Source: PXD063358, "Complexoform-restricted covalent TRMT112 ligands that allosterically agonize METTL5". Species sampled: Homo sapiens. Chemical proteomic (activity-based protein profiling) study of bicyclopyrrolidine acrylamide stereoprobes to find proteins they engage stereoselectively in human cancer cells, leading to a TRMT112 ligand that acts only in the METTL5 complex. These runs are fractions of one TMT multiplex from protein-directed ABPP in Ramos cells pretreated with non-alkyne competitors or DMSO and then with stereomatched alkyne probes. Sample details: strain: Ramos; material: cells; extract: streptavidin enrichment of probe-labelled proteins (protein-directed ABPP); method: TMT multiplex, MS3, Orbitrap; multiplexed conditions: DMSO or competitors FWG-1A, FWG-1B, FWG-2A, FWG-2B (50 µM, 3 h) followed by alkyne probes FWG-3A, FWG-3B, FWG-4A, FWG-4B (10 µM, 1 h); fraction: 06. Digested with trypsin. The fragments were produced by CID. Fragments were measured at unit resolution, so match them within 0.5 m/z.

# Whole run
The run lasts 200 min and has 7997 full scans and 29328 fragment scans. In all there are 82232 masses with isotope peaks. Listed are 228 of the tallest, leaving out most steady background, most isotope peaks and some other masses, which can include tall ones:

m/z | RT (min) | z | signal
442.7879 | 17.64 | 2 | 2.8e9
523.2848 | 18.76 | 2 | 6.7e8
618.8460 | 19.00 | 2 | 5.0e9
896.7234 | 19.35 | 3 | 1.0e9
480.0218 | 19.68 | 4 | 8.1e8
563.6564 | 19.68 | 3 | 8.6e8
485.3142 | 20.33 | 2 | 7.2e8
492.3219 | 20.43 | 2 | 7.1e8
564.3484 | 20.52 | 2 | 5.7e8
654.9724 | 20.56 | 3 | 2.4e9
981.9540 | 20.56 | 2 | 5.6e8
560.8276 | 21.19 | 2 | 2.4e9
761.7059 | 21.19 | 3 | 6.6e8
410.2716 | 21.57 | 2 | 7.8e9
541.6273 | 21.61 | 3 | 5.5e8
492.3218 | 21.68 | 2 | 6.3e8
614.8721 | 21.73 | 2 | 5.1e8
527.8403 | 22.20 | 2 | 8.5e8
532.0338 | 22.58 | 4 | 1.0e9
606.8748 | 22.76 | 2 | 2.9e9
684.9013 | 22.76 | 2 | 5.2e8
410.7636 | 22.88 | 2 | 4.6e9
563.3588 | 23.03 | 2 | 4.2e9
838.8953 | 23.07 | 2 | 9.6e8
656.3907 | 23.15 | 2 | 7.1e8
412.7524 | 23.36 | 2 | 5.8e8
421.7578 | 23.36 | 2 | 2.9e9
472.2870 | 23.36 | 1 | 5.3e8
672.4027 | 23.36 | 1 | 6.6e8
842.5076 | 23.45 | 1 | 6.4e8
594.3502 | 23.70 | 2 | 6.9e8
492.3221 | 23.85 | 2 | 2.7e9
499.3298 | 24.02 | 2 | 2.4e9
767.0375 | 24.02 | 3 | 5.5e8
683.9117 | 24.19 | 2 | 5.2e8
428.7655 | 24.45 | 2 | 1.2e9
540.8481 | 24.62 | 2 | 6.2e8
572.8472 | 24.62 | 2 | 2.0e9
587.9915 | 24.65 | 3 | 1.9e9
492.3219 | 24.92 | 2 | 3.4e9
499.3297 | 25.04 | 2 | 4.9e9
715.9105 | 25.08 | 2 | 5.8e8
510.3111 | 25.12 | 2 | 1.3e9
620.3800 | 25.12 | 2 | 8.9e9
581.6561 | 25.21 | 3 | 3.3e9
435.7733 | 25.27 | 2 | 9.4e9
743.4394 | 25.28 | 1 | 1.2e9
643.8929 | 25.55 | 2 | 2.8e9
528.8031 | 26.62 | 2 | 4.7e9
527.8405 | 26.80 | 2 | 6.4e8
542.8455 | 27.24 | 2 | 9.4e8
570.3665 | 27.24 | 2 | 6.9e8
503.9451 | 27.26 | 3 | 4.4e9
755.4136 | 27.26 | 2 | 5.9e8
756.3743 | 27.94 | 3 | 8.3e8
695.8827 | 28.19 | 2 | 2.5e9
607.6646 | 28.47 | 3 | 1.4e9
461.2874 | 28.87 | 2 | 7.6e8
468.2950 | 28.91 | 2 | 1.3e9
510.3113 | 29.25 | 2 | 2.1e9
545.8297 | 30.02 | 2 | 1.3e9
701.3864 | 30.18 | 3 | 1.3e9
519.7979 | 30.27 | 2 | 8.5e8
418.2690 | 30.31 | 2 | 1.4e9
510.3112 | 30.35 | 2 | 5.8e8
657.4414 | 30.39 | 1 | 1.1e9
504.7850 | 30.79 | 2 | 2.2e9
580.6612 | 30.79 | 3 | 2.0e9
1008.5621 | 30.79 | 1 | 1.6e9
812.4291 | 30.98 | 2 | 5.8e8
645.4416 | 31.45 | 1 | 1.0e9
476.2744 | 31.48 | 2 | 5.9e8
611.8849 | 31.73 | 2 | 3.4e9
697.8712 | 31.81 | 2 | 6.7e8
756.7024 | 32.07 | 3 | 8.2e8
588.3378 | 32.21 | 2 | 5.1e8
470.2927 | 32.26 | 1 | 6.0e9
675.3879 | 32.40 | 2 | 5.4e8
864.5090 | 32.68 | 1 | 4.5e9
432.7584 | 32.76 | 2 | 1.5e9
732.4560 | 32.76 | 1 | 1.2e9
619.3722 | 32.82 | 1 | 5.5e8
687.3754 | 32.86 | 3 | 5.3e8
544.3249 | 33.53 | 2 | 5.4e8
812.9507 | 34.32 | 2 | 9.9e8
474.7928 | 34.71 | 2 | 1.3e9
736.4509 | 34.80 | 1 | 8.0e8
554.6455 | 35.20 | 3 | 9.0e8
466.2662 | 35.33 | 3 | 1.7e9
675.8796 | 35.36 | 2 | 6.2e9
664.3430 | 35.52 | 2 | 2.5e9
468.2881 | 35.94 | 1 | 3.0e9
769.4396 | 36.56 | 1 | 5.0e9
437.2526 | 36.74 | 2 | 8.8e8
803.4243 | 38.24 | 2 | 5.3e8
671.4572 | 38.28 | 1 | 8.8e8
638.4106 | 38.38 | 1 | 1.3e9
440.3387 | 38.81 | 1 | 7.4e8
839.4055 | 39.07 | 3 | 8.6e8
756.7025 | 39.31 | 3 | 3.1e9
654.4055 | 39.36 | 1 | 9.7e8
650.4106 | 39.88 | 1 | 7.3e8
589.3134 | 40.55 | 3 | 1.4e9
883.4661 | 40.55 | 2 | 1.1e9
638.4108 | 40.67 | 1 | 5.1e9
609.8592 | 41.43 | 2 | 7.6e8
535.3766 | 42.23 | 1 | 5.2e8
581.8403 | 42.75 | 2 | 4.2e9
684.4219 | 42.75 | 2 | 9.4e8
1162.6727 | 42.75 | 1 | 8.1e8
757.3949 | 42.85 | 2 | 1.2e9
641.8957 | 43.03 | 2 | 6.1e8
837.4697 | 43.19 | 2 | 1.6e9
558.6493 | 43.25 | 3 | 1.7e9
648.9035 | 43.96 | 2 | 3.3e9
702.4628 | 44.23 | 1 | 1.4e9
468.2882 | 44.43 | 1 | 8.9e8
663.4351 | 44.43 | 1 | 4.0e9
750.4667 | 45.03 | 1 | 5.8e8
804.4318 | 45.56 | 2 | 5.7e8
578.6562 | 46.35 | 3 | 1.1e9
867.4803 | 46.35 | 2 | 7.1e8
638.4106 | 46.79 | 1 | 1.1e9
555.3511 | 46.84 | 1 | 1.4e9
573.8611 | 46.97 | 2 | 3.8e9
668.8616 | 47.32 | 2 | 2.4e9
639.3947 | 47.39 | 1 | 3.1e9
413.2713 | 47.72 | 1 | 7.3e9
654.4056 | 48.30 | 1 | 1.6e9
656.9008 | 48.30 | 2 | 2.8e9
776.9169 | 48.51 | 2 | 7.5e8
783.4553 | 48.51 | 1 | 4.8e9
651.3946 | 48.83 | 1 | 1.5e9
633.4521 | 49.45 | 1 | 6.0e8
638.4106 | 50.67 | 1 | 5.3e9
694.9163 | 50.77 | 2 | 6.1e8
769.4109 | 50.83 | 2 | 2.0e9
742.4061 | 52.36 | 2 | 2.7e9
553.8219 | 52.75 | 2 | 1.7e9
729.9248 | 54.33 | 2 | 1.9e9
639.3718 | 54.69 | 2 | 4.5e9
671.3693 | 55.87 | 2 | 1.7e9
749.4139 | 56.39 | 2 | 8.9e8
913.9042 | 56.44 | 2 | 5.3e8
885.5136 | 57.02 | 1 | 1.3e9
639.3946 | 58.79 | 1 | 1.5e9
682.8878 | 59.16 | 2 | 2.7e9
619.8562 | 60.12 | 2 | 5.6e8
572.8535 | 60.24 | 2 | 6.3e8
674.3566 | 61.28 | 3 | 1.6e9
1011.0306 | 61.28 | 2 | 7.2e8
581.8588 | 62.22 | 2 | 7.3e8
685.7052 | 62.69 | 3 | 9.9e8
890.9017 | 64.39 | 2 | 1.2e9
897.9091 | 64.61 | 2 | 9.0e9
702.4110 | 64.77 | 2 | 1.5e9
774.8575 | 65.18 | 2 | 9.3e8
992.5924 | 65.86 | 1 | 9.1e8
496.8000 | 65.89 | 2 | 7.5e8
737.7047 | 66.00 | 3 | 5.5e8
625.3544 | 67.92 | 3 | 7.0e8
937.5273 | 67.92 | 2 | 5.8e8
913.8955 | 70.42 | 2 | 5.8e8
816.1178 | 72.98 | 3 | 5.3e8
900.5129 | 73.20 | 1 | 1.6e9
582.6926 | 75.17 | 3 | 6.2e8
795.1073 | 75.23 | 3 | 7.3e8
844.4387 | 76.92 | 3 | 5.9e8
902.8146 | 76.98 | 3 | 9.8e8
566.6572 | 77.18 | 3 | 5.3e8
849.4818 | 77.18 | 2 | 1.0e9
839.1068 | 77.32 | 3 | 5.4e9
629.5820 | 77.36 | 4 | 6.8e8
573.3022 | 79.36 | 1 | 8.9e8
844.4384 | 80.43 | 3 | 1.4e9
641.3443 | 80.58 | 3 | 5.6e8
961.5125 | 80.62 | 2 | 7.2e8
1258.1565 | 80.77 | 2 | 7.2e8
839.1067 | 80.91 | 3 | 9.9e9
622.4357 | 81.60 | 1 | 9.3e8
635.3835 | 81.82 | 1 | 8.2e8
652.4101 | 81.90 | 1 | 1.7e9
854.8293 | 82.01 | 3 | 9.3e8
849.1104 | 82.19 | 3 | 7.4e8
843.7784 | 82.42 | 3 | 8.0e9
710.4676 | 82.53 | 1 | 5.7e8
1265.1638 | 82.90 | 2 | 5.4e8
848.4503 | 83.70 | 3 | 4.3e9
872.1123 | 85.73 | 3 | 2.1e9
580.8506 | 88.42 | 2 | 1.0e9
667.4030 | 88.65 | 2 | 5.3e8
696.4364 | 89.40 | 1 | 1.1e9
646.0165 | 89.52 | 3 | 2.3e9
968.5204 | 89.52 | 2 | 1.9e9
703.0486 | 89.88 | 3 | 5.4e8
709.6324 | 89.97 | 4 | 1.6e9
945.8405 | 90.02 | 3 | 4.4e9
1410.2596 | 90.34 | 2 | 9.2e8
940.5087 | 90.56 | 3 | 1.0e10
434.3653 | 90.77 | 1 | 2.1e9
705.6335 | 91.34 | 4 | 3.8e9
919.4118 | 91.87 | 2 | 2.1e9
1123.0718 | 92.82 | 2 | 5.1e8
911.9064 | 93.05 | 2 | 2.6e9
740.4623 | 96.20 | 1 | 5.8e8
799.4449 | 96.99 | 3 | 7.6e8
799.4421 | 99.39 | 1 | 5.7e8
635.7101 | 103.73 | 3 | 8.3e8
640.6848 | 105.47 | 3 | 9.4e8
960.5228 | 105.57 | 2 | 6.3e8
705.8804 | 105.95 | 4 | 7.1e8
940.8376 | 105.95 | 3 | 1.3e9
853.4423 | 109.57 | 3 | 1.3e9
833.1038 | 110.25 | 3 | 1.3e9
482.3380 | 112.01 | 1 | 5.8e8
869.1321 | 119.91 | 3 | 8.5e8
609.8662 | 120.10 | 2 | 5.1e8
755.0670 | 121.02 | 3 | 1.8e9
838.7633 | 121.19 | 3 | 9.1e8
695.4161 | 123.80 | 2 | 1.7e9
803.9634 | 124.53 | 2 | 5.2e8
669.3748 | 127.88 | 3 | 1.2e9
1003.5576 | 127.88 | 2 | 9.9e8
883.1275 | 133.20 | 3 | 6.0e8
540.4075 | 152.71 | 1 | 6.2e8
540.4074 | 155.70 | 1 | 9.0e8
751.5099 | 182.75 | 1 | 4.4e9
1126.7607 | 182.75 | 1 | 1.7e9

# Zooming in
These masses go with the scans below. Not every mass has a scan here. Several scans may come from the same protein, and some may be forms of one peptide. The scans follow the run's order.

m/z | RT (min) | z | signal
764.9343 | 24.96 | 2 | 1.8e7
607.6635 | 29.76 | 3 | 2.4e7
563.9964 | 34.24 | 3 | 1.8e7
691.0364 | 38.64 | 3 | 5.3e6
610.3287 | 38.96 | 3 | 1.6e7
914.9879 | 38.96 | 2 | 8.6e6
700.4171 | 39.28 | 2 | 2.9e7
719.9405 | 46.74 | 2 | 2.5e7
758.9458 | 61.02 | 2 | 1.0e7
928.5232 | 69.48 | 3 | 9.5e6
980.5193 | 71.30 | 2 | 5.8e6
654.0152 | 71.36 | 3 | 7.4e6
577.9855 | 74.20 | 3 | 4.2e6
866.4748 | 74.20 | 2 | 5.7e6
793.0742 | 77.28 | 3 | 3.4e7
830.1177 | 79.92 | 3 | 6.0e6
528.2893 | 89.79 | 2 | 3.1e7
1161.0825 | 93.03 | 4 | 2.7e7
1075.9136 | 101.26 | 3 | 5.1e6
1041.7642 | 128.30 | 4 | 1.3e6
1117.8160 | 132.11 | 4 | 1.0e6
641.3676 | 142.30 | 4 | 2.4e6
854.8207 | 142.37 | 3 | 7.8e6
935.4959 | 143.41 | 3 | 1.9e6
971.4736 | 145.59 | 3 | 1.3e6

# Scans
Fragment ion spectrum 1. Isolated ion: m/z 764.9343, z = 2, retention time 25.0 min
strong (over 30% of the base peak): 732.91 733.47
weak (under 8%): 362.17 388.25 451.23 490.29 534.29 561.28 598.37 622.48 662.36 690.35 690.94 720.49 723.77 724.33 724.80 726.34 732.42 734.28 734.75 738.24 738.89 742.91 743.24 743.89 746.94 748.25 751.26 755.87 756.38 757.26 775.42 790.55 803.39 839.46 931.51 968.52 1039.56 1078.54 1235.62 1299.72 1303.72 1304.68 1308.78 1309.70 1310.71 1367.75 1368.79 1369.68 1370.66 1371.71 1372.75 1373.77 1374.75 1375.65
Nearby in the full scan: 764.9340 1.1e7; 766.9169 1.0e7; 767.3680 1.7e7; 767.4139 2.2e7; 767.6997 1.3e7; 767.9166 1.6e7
Fragment annotation: 451.23 [y(1) +K[TMTpro]] | 598.37 [y(2) +M[Oxidation]] | 690.35 [b(4)] | 803.39 [b(5) +L] | 931.51 [b(6) +Q] | 755.87 [p-H2O 2+]
Peptide: [TMTpro]-GQAELQM[Oxidation]K[TMTpro] - 90%

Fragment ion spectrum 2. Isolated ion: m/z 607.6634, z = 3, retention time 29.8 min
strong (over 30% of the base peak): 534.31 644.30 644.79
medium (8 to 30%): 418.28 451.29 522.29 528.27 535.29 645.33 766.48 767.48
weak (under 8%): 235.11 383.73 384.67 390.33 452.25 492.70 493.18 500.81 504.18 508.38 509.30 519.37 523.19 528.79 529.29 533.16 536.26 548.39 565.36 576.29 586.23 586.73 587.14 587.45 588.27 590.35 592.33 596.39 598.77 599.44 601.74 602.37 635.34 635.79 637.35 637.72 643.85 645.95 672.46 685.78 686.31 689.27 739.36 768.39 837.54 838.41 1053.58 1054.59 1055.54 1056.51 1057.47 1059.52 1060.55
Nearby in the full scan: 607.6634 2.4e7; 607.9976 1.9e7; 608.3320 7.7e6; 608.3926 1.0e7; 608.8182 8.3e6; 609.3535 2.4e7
Fragment annotation: 451.29 [y(1) +K[TMTpro]] | 522.29 [y(2) +A] | 766.48 [y(4) +PF] | 837.54 [y(5) +A] | 1053.58 [y(7) +SE] | 644.79 [y(9) 2+ +PH] | 534.31 [b(3) +[TMTpro]-GGD] | 492.70 [b(7) 2+] | 1055.54 [b(8) +A] | 528.27 [b(8) 2+] | 685.78 [b(11) 2+ +PFA] | 452.25 [y(1) isotope] | 523.19 [y(2) isotope] | 535.29 [b(3) isotope] | 767.48 [y(4) isotope] | 1056.51 [b(8) isotope]
Peptide: [TMTpro]-GGDPHSEAPFAK[TMTpro] - 99%

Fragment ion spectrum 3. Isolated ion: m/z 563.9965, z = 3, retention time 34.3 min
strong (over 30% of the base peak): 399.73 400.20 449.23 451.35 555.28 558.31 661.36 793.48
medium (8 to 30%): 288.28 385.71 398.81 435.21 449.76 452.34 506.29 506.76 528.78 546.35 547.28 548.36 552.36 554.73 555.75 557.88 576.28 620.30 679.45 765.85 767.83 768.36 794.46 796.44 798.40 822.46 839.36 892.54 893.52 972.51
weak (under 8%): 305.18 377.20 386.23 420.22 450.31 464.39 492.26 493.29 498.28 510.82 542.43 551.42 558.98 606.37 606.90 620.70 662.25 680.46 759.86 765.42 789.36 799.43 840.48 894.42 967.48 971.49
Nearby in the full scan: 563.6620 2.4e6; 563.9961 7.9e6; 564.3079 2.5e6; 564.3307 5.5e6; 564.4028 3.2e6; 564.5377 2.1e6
Fragment annotation: 451.35 [y(1) +K[TMTpro]] | 679.45 [y(3) +DI] | 793.48 [y(4) +N] | 892.54 [y(5) +V] | 547.28 [b(2) +[TMTpro]-LE] | 661.36 [b(3) +N] | 798.40 [b(4) +H] | 399.73 [b(4) 2+] | 449.23 [b(5) 2+ +V] | 620.30 [b(8) 2+ +NDI] | 546.35 [y(2)-H2O] | 506.29 [b(6) 2+ or y(6)-H2O 2+] | 555.28 [b(7)-H2O 2+ or b(7)-NH3 2+] | 558.31 [p-H2O 3+] | 452.34 [y(1) isotope] | 662.25 [b(3) isotope] | 680.46 [y(3) isotope] | 794.46 [y(4) isotope] | 799.43 [b(4) isotope] | 893.52 [y(5) isotope]
Peptide: [TMTpro]-LENHVNDIK[TMTpro] - 99%

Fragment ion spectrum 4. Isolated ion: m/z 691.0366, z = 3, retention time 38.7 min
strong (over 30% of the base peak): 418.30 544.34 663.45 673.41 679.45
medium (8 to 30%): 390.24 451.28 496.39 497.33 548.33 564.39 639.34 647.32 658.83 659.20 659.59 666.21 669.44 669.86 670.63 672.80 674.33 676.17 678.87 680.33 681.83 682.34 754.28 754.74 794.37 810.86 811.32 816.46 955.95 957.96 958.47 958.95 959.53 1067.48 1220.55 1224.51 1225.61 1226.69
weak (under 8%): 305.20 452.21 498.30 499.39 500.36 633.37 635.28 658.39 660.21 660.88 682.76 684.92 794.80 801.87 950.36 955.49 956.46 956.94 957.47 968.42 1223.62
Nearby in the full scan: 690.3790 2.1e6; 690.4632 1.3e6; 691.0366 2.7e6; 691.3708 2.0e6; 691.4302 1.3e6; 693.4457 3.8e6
Fragment annotation: 451.28 [y(1) +K[TMTpro]] | 564.39 [y(2) +L] | 679.45 [y(3) +D] | 816.46 [y(4) +H] | 639.34 [y(9) 2+] | 794.37 [b(4)] | 968.42 [b(6) +SS] | 1067.48 [b(7) +V] | 754.28 [b(11) 2+] | 810.86 [b(12) 2+ +L] | 950.36 [b(6)-H2O] | 801.87 [b(12)-H2O 2+] | 452.21 [y(1) isotope] | 680.33 [y(3) isotope]
Peptide: [TMTpro]-TIC[Carbamidomethyl]DSSVSTHDLK[TMTpro] - 99%

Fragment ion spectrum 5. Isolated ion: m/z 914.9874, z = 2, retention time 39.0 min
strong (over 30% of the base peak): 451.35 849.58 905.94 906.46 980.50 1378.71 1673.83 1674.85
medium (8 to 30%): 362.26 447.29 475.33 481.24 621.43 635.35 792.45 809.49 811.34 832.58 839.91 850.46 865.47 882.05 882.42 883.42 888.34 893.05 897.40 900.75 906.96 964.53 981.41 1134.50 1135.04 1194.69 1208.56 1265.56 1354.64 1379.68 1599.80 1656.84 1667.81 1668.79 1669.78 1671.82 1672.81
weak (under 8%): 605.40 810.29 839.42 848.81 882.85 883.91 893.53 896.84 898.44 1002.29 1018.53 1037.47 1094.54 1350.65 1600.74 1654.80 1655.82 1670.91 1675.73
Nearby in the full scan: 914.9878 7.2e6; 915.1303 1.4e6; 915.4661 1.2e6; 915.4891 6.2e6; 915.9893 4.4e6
Fragment annotation: 451.35 [y(1) +K[TMTpro]] | 621.43 [y(3) +GI] | 792.45 [y(5) +GN] | 849.58 [y(6) +G] | 964.53 [y(7) +D] | 1194.69 [y(9) +TE] | 1354.64 [y(10) +C[Carbamidomethyl]] | 362.26 [b(1) +[TMTpro]-G] | 475.33 [b(2) +I] | 635.35 [b(3) +C[Carbamidomethyl]] | 865.47 [b(5) +TE] | 980.50 [b(6) +D] | 1037.47 [b(7) +G] | 1094.54 [b(8) +G] | 1208.56 [b(9) +N] | 1265.56 [b(10) +G] | 1378.71 [b(11) +I] | 832.58 [y(6)-NH3] | 447.29 [a(2)] | 1350.65 [a(11)] | 905.94 [p-H2O 2+] | 850.46 [y(6) isotope] | 981.41 [b(6) isotope] | 1379.68 [b(11) isotope]
Peptide: [TMTpro]-GIC[Carbamidomethyl]TEDGGNGIK[TMTpro] - 99%

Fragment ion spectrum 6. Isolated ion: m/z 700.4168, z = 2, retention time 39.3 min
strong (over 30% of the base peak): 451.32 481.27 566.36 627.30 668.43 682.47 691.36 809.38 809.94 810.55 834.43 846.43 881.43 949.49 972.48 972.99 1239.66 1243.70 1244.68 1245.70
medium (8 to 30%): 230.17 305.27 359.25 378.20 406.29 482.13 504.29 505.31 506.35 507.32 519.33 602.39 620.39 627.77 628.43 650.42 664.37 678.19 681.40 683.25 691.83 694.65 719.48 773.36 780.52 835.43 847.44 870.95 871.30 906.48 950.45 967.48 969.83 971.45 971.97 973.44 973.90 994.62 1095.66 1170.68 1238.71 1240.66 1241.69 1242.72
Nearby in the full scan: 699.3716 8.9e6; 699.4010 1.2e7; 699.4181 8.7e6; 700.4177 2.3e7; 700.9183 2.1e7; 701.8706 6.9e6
Fragment annotation: 451.32 [y(1) +K[TMTpro]] | 566.36 [y(2) +D] | 681.40 [y(3) +D] | 780.52 [y(4) +V] | 881.43 [y(5) +T] | 994.62 [y(6) +I] | 406.29 [b(1) +[TMTpro]-T] | 519.33 [b(2) +I] | 620.39 [b(3) +T] | 719.48 [b(4) +V] | 834.43 [b(5) +D] | 949.49 [b(6) +D] | 664.37 [y(3)-NH3] | 602.39 [b(3)-H2O] | 378.20 [a(1)] | 691.36 [p-H2O 2+] | 835.43 [b(5) isotope] | 950.45 [b(6) isotope]
Peptide: [TMTpro]-TITVDDK[TMTpro] - 99%

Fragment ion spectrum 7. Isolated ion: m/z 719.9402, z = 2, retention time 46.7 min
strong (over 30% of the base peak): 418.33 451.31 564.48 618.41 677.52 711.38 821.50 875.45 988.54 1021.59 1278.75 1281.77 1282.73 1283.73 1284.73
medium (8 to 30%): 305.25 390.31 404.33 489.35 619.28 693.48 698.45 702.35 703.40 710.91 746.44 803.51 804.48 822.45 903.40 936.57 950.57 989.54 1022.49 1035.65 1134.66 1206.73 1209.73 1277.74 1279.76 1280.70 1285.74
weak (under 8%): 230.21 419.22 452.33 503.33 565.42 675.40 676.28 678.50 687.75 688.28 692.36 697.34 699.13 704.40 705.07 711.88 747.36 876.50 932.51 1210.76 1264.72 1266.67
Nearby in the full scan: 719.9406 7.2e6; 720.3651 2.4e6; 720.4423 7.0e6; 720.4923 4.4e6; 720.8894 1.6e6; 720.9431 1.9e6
Fragment annotation: 451.31 [y(1) +K[TMTpro]] | 564.48 [y(2) +L] | 693.48 [y(3) +E] | 821.50 [y(4) +Q] | 950.57 [y(5) +E] | 1021.59 [y(6) +A] | 418.33 [b(1) +[TMTpro]-I] | 489.35 [b(2) +A] | 618.41 [b(3) +E] | 746.44 [b(4) +Q] | 875.45 [b(5) +E] | 988.54 [b(6) +L] | 675.40 [y(3)-H2O] | 803.51 [y(4)-H2O] | 932.51 [y(5)-H2O] | 390.31 [a(1)] | 710.91 [p-H2O 2+] | 419.22 [b(1) isotope] | 452.33 [y(1) isotope] | 565.42 [y(2) isotope] | 619.28 [b(3) isotope] | 747.36 [b(4) isotope] | 822.45 [y(4) isotope] | 876.50 [b(5) isotope] | 989.54 [b(6) isotope] | 1022.49 [y(6) isotope]
Peptide: [TMTpro]-IAEQELK[TMTpro] - 90%

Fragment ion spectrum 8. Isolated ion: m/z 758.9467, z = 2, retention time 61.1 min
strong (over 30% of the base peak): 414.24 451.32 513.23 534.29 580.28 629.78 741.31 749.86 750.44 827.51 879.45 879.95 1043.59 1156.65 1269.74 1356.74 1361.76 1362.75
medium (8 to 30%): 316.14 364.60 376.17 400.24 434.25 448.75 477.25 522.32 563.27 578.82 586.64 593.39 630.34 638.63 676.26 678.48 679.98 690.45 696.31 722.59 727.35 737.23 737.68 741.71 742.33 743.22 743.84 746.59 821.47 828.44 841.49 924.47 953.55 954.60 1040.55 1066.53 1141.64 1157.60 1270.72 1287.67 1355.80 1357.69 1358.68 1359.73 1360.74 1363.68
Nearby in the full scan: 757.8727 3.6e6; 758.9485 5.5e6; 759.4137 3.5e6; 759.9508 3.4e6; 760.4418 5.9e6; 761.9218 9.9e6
Fragment annotation: 451.32 [y(1) +K[TMTpro]] | 678.48 [y(3) +NL] | 841.49 [y(4) +Y] | 954.60 [y(5) +I] | 434.25 [b(1) +[TMTpro]-E] | 563.27 [b(2) +E] | 676.26 [b(3) +I] | 953.55 [b(5) +YN] | 1066.53 [b(6) +L] | 821.47 [b(4)-H2O] | 749.86 [p-H2O 2+]
Peptide: [TMTpro]-EEIYNLK[TMTpro] - 90%

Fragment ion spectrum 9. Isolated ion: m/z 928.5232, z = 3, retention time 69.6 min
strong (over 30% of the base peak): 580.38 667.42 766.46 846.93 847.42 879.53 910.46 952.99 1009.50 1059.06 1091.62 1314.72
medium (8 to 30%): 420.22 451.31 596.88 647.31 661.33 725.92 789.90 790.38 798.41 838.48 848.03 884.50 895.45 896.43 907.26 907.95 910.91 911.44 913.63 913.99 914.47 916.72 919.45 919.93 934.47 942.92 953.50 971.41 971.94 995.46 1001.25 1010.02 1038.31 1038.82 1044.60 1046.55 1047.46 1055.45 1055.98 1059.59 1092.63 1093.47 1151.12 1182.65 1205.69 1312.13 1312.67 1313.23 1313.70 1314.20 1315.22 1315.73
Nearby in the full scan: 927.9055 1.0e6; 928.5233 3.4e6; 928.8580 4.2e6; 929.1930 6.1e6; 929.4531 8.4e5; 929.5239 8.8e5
Fragment annotation: 451.31 [y(1) +K[TMTpro]] | 580.38 [y(2) +E] | 667.42 [y(3) +S] | 766.46 [y(4) +V] | 879.53 [y(5) +I] | 1091.62 [y(7) +PD] | 1205.69 [y(8) +N] | 1182.65 [y(15) 2+] | 420.22 [b(1) +[TMTpro]-D] | 647.31 [b(3) +IN] | 596.88 [b(5) 2+ +K[TMTpro]L] | 725.92 [b(7) 2+ +EE] | 789.90 [b(8) 2+ +Q] | 846.93 [b(9) 2+ +N] | 895.45 [b(10) 2+ +P] | 952.99 [b(11) 2+ +D] | 1009.50 [b(12) 2+ +I] | 1059.06 [b(13) 2+ +V] | 1092.63 [y(7) isotope]
Peptide: [TMTpro]-DINK[TMTpro]LEEQNPDIVSEK[TMTpro] - 99%

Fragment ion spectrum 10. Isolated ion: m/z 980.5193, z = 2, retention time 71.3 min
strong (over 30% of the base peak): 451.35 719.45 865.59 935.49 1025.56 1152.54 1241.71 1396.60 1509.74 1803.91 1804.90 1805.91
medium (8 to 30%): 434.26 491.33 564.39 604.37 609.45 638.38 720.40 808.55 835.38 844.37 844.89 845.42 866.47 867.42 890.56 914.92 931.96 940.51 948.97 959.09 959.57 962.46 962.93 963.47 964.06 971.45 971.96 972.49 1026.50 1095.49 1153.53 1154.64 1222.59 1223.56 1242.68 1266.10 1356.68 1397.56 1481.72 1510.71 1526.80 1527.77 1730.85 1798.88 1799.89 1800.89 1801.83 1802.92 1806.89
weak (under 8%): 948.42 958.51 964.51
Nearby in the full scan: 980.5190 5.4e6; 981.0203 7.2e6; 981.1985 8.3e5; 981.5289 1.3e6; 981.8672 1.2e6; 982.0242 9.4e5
Fragment annotation: 451.35 [y(1) +K[TMTpro]] | 564.39 [y(2) +I] | 808.55 [y(4) +PF] | 865.59 [y(5) +G] | 1025.56 [y(6) +C[Carbamidomethyl]] | 1154.64 [y(7) +E] | 1241.71 [y(8) +S] | 1356.68 [y(9) +D] | 1526.80 [y(11) +GI] | 434.26 [b(1) +[TMTpro]-E] | 491.33 [b(2) +G] | 604.37 [b(3) +I] | 719.45 [b(4) +D] | 935.49 [b(6) +SE] | 1095.49 [b(7) +C[Carbamidomethyl]] | 1152.54 [b(8) +G] | 1396.60 [b(10) +PF] | 1509.74 [b(11) +I] | 1481.72 [a(11)] | 971.45 [p-H2O 2+] | 720.40 [b(4) isotope] | 866.47 [y(5) isotope] | 1026.50 [y(6) isotope] | 1153.53 [b(8) isotope] | 1242.68 [y(8) isotope] | 1397.56 [b(10) isotope] | 1510.71 [b(11) isotope] | 1527.77 [y(11) isotope]
Peptide: [TMTpro]-EGIDSEC[Carbamidomethyl]GPFIK[TMTpro] - 99%

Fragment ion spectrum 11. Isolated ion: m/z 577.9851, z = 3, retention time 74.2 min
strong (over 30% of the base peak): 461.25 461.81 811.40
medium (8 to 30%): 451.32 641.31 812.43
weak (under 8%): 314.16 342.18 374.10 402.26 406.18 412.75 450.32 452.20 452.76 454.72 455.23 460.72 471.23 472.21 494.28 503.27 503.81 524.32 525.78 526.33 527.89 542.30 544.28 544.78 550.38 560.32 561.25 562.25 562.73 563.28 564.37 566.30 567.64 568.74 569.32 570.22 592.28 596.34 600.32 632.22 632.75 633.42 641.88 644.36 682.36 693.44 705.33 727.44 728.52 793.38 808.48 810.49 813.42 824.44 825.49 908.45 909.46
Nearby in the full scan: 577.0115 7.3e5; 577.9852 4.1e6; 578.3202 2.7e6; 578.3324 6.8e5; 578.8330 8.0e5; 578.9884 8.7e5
Fragment annotation: 451.32 [y(1) +K[TMTpro]] | 824.44 [y(4) +PFE] | 412.75 [y(4) 2+] | 461.25 [y(5) 2+ +P] | 525.78 [y(6) 2+ +E] | 682.36 [b(3) +[TMTpro]-TFE] | 811.40 [b(4) +E] | 454.72 [b(5) 2+ +P] | 503.27 [b(6) 2+ +P] | 641.31 [b(8) 2+ +FE] | 562.25 [y(2)-H2O] | 452.20 [y(1) isotope] | 812.43 [b(4) isotope] | 825.49 [y(4) isotope]
Peptide: [TMTpro]-TFEEPPFEK[TMTpro] - 99%

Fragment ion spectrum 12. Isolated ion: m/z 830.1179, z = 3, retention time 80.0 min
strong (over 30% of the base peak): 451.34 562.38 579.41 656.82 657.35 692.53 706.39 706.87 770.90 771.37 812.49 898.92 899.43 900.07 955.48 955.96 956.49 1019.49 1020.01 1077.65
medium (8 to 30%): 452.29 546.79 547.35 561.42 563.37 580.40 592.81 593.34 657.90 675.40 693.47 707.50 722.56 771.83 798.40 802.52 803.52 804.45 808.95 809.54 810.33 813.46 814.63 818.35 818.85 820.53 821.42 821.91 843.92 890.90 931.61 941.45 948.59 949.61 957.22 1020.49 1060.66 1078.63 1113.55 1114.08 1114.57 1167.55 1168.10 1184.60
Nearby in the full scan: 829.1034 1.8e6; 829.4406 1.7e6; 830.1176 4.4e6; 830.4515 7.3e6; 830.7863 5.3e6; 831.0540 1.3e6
Fragment annotation: 451.34 [y(1) +K[TMTpro]] | 579.41 [y(2) +Q] | 692.53 [y(3) +I] | 820.53 [y(4) +Q] | 948.59 [y(5) +Q] | 1077.65 [y(6) +E] | 675.40 [b(3) +[TMTpro]-QLE] | 812.49 [b(4) +H] | 1184.60 [b(7) +GWE] | 592.81 [b(7) 2+] | 656.82 [b(8) 2+ +Q] | 706.39 [b(9) 2+ +V] | 770.90 [b(10) 2+ +E] | 899.43 [b(12) 2+ +QQ] | 955.96 [b(13) 2+ +I] | 1020.01 [b(14) 2+ +Q] | 561.42 [y(2)-H2O] | 802.52 [y(4)-H2O] | 803.52 [y(4)-NH3] | 931.61 [y(5)-NH3] | 1060.66 [y(6)-NH3] | 452.29 [y(1) isotope] | 580.40 [y(2) isotope] | 693.47 [y(3) isotope] | 804.45 [y(4)-NH3 isotope] | 813.46 [b(4) isotope] | 949.61 [y(5) isotope] | 1078.63 [y(6) isotope]
Peptide: [TMTpro]-QLEHGWEQVEQQIQK[TMTpro] - 99%

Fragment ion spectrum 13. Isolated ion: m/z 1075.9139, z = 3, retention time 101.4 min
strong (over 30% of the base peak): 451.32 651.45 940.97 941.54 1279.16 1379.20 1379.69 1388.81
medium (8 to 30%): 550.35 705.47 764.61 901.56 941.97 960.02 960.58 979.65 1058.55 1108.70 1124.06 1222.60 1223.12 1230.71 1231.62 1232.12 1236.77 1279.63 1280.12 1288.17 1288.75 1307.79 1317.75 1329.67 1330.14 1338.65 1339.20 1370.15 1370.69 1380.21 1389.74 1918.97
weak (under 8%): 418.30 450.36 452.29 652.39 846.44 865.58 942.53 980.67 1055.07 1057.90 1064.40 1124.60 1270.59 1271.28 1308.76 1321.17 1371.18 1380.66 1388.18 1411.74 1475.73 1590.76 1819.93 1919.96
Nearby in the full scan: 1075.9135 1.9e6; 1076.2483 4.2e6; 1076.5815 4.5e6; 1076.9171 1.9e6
Fragment annotation: 451.32 [y(1) +K[TMTpro]] | 550.35 [y(2) +V] | 651.45 [y(3) +T] | 764.61 [y(4) +L] | 865.58 [y(5) +T] | 979.65 [y(6) +N] | 1108.70 [y(7) +E] | 1236.77 [y(8) +Q] | 1307.79 [y(9) +A] | 1055.07 [y(17) 2+] | 418.30 [b(1) +[TMTpro]-L] | 705.47 [b(4) +SAE] | 901.56 [b(6) +PV] | 1230.71 [b(9) +TDL] | 1317.75 [b(10) +S] | 1388.81 [b(11) +A] | 1475.73 [b(12) +S] | 1590.76 [b(13) +D] | 846.44 [b(14) 2+ +T] | 1819.93 [b(15) +Q] | 1918.97 [b(16) +V] | 960.02 [b(16) 2+] | 1124.06 [b(19) 2+ +AQE] | 1231.62 [b(21) 2+ +NT] | 1288.17 [b(22) 2+ +L] | 1338.65 [b(23) 2+ +T] | 1388.18 [b(24) 2+ +V] | 1370.69 [b(11)-H2O] | 1222.60 [b(21)-H2O 2+] | 1279.16 [b(22)-H2O 2+] | 1329.67 [b(23)-H2O 2+] | 1379.69 [b(24)-H2O 2+] | 452.29 [y(1) isotope] | 652.39 [y(3) isotope] | 980.67 [y(6) isotope] | 1308.76 [y(9) isotope] | 1389.74 [b(11) isotope] | 1919.96 [b(16) isotope]
Peptide: [TMTpro]-LSAEPVTDLSASDTQVAQENTLTVK[TMTpro] - 99%

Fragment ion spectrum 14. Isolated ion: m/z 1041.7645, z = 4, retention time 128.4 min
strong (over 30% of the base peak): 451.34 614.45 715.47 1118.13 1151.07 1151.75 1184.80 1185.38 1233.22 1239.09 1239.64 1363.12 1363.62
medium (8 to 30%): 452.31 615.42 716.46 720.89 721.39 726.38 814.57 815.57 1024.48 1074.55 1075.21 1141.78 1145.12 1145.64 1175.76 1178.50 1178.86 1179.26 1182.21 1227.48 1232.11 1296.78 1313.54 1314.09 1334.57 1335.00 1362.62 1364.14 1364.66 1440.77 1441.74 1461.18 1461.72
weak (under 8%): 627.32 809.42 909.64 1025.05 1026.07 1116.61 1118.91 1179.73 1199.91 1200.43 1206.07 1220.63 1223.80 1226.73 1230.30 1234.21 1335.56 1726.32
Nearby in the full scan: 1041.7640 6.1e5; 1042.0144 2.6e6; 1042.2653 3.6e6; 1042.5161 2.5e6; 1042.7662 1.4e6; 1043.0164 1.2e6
Fragment annotation: 451.34 [y(1) +K[TMTpro]] | 614.45 [y(2) +Y] | 715.47 [y(3) +T] | 814.57 [y(4) +V] | 1440.77 [y(10)] | 720.89 [y(10) 2+] | 1116.61 [y(17) 2+] | 1184.80 [y(30) 3+] | 1024.48 [b(20) 2+] | 1313.54 [b(25) 2+] | 1363.12 [b(26) 2+ +V] | 1461.18 [b(28) 2+ +PV] | 1226.73 [y(8)-H2O] | 452.31 [y(1) isotope] | 615.42 [y(2) isotope] | 716.46 [y(3) isotope] | 815.57 [y(4) isotope] | 1441.74 [y(10) isotope]
Peptide: GHGFITPADGGPDIFLHISDVEGEYVPVEGDEVTYK[TMTpro] - 90%

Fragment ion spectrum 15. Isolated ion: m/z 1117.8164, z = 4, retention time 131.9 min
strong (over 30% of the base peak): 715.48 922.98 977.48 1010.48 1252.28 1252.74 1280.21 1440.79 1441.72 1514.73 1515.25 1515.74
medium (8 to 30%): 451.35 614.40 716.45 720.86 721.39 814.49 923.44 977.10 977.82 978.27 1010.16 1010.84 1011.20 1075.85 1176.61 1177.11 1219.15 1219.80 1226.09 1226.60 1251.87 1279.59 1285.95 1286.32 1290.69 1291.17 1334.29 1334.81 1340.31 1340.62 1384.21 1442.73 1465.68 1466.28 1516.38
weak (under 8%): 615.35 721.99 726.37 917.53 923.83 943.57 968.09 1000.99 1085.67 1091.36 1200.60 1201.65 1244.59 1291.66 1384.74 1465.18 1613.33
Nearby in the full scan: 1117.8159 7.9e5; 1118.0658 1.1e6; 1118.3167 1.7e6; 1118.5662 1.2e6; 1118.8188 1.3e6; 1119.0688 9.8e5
Against scan 14, this peptide measures about 304.21 Da heavier. Recurring here: that scan's y(1), y(2), y(3), y(4), y(10) and y(10) 2+. Shifted by that mass, divided by the ion's charge: scan 14's b(20) 2+ to 1176.61, b(25) 2+ to 1465.68, b(26) 2+ to 1515.25.
Fragment annotation: 451.35 [y(1) +K[TMTpro]] | 614.40 [y(2) +Y] | 715.48 [y(3) +T] | 814.49 [y(4) +V] | 943.57 [y(5) +E] | 1244.59 [y(8) +EGD] | 1440.79 [y(10) +PV] | 720.86 [y(10) 2+] | 917.53 [b(6)] | 1085.67 [b(8) +PA] | 1200.60 [b(9) +D] | 1176.61 [b(20) 2+] | 1226.09 [b(21) 2+ +V] | 1290.69 [b(22) 2+ +E] | 922.98 [b(24) 3+ +GE] | 1465.68 [b(25) 2+ +Y] | 977.48 [b(25) 3+] | 1515.25 [b(26) 2+ +V] | 1010.48 [b(26) 3+] | 1219.15 [b(32) 3+] | 1252.28 [b(33) 3+ +V] | 1340.31 [b(35) 3+ +TY] | 1075.85 [b(18) 2+ or b(28) 3+] | 615.35 [y(2) isotope] | 716.45 [y(3) isotope] | 1201.65 [b(9) isotope] | 1441.72 [y(10) isotope]
Peptide: [TMTpro]-GHGFITPADGGPDIFLHISDVEGEYVPVEGDEVTYK[TMTpro] - 90%

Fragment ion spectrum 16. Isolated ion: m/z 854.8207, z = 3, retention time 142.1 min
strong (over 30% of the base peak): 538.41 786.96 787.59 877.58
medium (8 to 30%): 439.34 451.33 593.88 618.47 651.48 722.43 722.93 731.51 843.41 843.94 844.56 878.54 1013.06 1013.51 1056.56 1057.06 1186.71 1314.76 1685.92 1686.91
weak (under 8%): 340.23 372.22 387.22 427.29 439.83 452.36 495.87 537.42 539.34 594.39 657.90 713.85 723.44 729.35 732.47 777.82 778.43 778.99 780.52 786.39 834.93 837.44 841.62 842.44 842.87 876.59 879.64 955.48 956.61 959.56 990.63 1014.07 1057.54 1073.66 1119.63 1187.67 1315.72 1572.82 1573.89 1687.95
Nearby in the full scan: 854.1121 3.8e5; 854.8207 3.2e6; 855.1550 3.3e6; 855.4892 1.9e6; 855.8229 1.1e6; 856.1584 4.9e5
Fragment annotation: 451.33 [y(1) +K[TMTpro]] | 538.41 [y(2) +S] | 651.48 [y(3) +I] | 780.52 [y(4) +E] | 877.58 [y(5) +P] | 439.34 [y(5) 2+] | 990.63 [y(6) +L] | 495.87 [y(6) 2+] | 1119.63 [y(7) +E] | 618.47 [b(3) +[TMTpro]-EAI] | 731.51 [b(4) +I] | 959.56 [b(6) +LD] | 1073.66 [b(7) +N] | 1186.71 [b(8) +L] | 593.88 [b(8) 2+] | 1314.76 [b(9) +Q] | 657.90 [b(9) 2+] | 722.43 [b(10) 2+ +E] | 1572.82 [b(11) +E] | 786.96 [b(11) 2+] | 1685.92 [b(12) +L] | 843.41 [b(12) 2+] | 956.61 [b(14) 2+ +PE] | 1013.06 [b(15) 2+ +I] | 1057.06 [b(16) 2+ +S] | 452.36 [y(1) isotope] | 539.34 [y(2) isotope] | 732.47 [b(4) isotope] | 878.54 [y(5) isotope] | 1187.67 [b(8) isotope] | 1315.72 [b(9) isotope] | 1573.89 [b(11) isotope] | 1686.91 [b(12) isotope]
Peptide: [TMTpro]-EAIILDNLQEELPEISK[TMTpro] - 99%

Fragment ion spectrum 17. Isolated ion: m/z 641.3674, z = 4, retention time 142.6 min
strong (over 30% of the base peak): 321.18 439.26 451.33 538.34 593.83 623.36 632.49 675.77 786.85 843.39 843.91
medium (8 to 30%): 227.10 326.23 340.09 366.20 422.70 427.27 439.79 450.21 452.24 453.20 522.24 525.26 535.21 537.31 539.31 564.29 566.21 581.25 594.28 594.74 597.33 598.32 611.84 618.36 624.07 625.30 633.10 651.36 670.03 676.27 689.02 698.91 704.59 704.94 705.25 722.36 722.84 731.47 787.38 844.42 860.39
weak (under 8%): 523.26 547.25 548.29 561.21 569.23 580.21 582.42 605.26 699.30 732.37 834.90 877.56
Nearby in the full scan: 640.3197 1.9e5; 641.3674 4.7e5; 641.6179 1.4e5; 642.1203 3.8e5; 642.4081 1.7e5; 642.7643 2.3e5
The same neutral mass as scan 16, in a different charge state. Shared peaks include scan 16's b(10) 2+, b(11) 2+, b(12) 2+, y(1), y(2), y(3), y(5) and y(5) 2+.
Fragment annotation: 451.33 [y(1) +K[TMTpro]] | 538.34 [y(2) +S] | 651.36 [y(3) +I] | 326.23 [y(3) 2+] | 877.56 [y(5) +PE] | 439.26 [y(5) 2+] | 689.02 [y(9) 2+] | 618.36 [b(3) +[TMTpro]-EAI] | 731.47 [b(4) +I] | 593.83 [b(8) 2+] | 722.36 [b(10) 2+ +QE] | 786.85 [b(11) 2+ +E] | 843.39 [b(12) 2+ +L] | 452.24 [y(1) isotope] | 539.31 [y(2) isotope] | 732.37 [b(4) isotope]
Peptide: [TMTpro]-EAIILDNLQEELPEISK[TMTpro] - 99%

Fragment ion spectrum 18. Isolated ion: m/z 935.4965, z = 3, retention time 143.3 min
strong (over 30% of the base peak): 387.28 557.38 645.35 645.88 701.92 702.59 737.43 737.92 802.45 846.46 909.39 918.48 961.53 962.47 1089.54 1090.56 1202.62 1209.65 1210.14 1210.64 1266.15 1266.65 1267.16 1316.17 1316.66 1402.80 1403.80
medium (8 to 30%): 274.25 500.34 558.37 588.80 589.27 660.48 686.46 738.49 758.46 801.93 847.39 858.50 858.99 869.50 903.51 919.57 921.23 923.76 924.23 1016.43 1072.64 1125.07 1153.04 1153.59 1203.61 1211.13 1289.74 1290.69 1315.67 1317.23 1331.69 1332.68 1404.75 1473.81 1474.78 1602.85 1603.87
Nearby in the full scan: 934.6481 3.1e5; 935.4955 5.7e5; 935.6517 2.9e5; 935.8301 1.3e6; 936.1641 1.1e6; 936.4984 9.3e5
Fragment annotation: 387.28 [y(10) 3+] | 701.92 [y(12) 2+ +SR] | 758.46 [y(13) 2+ +L] | 274.25 [b(2) 2+ +[TMTpro]-NQ] | 660.48 [b(3) +L] | 918.48 [b(5) +EQ[Deamidated]] | 1289.74 [b(8) +ELE] | 1316.17 [b(20) 2+] | 1402.80 [y(12) or b(9)] | 919.57 [b(5) isotope] | 1290.69 [b(8) isotope]
Peptide: [TMTpro]-NQLEQ[Deamidated]ELELSRRLLNQSEGSR - 35%; or [TMTpro]-NQ[Deamidated]LEQELELSRRLLNQSEGSR - 10%; or [TMTpro]-N[Deamidated]QLEQELELSRRLLNQSEGSR - 10%; or none of these - 45%
The peaks do not settle the modification site.

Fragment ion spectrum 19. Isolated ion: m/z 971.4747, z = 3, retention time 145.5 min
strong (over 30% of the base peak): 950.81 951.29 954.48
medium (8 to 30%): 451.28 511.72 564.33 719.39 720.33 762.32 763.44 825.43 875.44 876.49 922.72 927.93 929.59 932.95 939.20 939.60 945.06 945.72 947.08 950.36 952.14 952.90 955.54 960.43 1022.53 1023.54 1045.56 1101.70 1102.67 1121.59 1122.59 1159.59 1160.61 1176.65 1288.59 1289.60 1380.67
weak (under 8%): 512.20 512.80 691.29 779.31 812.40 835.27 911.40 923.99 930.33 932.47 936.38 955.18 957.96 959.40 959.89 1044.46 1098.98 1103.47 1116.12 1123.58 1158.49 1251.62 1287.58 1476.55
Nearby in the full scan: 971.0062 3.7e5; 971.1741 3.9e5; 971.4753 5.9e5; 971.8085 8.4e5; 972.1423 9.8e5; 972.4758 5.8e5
Fragment annotation: 719.39 [y(5)] | 1044.46 [y(8) +PLD] | 1101.70 [y(9) +G] | 1158.49 [y(10) +G] | 1287.58 [y(11) +E] | 762.32 [b(4)] | 875.44 [b(5) +I] | 1022.53 [b(6) +M[Oxidation]] | 1121.59 [b(7) +V] | 1122.59 [b(7) isotope]
Peptide: [TMTpro]-DVENIM[Oxidation]VEEFVEGGPLDLFM[Oxidation]HR - 90%

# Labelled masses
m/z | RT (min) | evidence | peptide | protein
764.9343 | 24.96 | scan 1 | [TMTpro]-GQAELQM[Oxidation]K[TMTpro] | SYNE2
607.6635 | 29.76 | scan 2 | [TMTpro]-GGDPHSEAPFAK[TMTpro] | SYNE2
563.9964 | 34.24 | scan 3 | [TMTpro]-LENHVNDIK[TMTpro] | SYNE2
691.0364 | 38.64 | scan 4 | [TMTpro]-TIC[Carbamidomethyl]DSSVSTHDLK[TMTpro] | JAK1
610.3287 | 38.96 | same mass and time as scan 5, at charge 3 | [TMTpro]-GIC[Carbamidomethyl]TEDGGNGIK[TMTpro] | JAK1
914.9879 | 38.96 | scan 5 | [TMTpro]-GIC[Carbamidomethyl]TEDGGNGIK[TMTpro] | JAK1
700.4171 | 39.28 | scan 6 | [TMTpro]-TITVDDK[TMTpro] | JAK1
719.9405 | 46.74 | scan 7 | [TMTpro]-IAEQELK[TMTpro] | SYNE2
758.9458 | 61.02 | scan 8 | [TMTpro]-EEIYNLK[TMTpro] | SYNE2
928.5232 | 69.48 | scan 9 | [TMTpro]-DINK[TMTpro]LEEQNPDIVSEK[TMTpro] | JAK1
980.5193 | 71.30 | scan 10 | [TMTpro]-EGIDSEC[Carbamidomethyl]GPFIK[TMTpro] | JAK1
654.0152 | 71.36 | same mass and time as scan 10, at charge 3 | [TMTpro]-EGIDSEC[Carbamidomethyl]GPFIK[TMTpro] | JAK1
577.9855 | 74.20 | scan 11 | [TMTpro]-TFEEPPFEK[TMTpro] | SYNE2
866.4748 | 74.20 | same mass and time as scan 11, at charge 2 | [TMTpro]-TFEEPPFEK[TMTpro] | SYNE2
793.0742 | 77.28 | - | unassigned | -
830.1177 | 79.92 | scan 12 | [TMTpro]-QLEHGWEQVEQQIQK[TMTpro] | SYNE2
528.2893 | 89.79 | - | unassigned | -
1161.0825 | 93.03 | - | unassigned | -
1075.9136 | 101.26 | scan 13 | [TMTpro]-LSAEPVTDLSASDTQVAQENTLTVK[TMTpro] | SYNE2
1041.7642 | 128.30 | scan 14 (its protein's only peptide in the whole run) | GHGFITPADGGPDIFLHISDVEGEYVPVEGDEVTYK[TMTpro] | CARHSP1 (rests on one peptide)
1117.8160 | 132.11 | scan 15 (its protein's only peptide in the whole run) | [TMTpro]-GHGFITPADGGPDIFLHISDVEGEYVPVEGDEVTYK[TMTpro] | CARHSP1 (rests on one peptide)
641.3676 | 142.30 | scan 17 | [TMTpro]-EAIILDNLQEELPEISK[TMTpro] | SYNE2
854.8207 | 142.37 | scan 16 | [TMTpro]-EAIILDNLQEELPEISK[TMTpro] | SYNE2
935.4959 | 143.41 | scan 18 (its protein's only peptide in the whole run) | [TMTpro]-NQLEQ[Deamidated]ELELSRRLLNQSEGSR (only a guess) | CEP128, if the peptide is right (rests on one peptide)
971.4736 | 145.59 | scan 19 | [TMTpro]-DVENIM[Oxidation]VEEFVEGGPLDLFM[Oxidation]HR | JAK1

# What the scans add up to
- Scans 1, 2, 3, 7, 8, 11, 12, 13, 16 and 17: 9 peptides of Nesprin-2 (SYNE2, Q8WXH0). These scans cover residues 248-254, 1061-1072, 1180-1188, 1337-1361, 1610-1618, 2602-2616, 2684-2691, 2979-2985 and 3481-3497 of its 6885 residues.
- Scans 4, 5, 6, 9, 10 and 19: 6 peptides of Tyrosine-protein kinase JAK1 (JAK1, P23458). These scans cover residues 94-100, 255-267, 660-681, 725-736, 844-859 and 942-953 of its 1154 residues.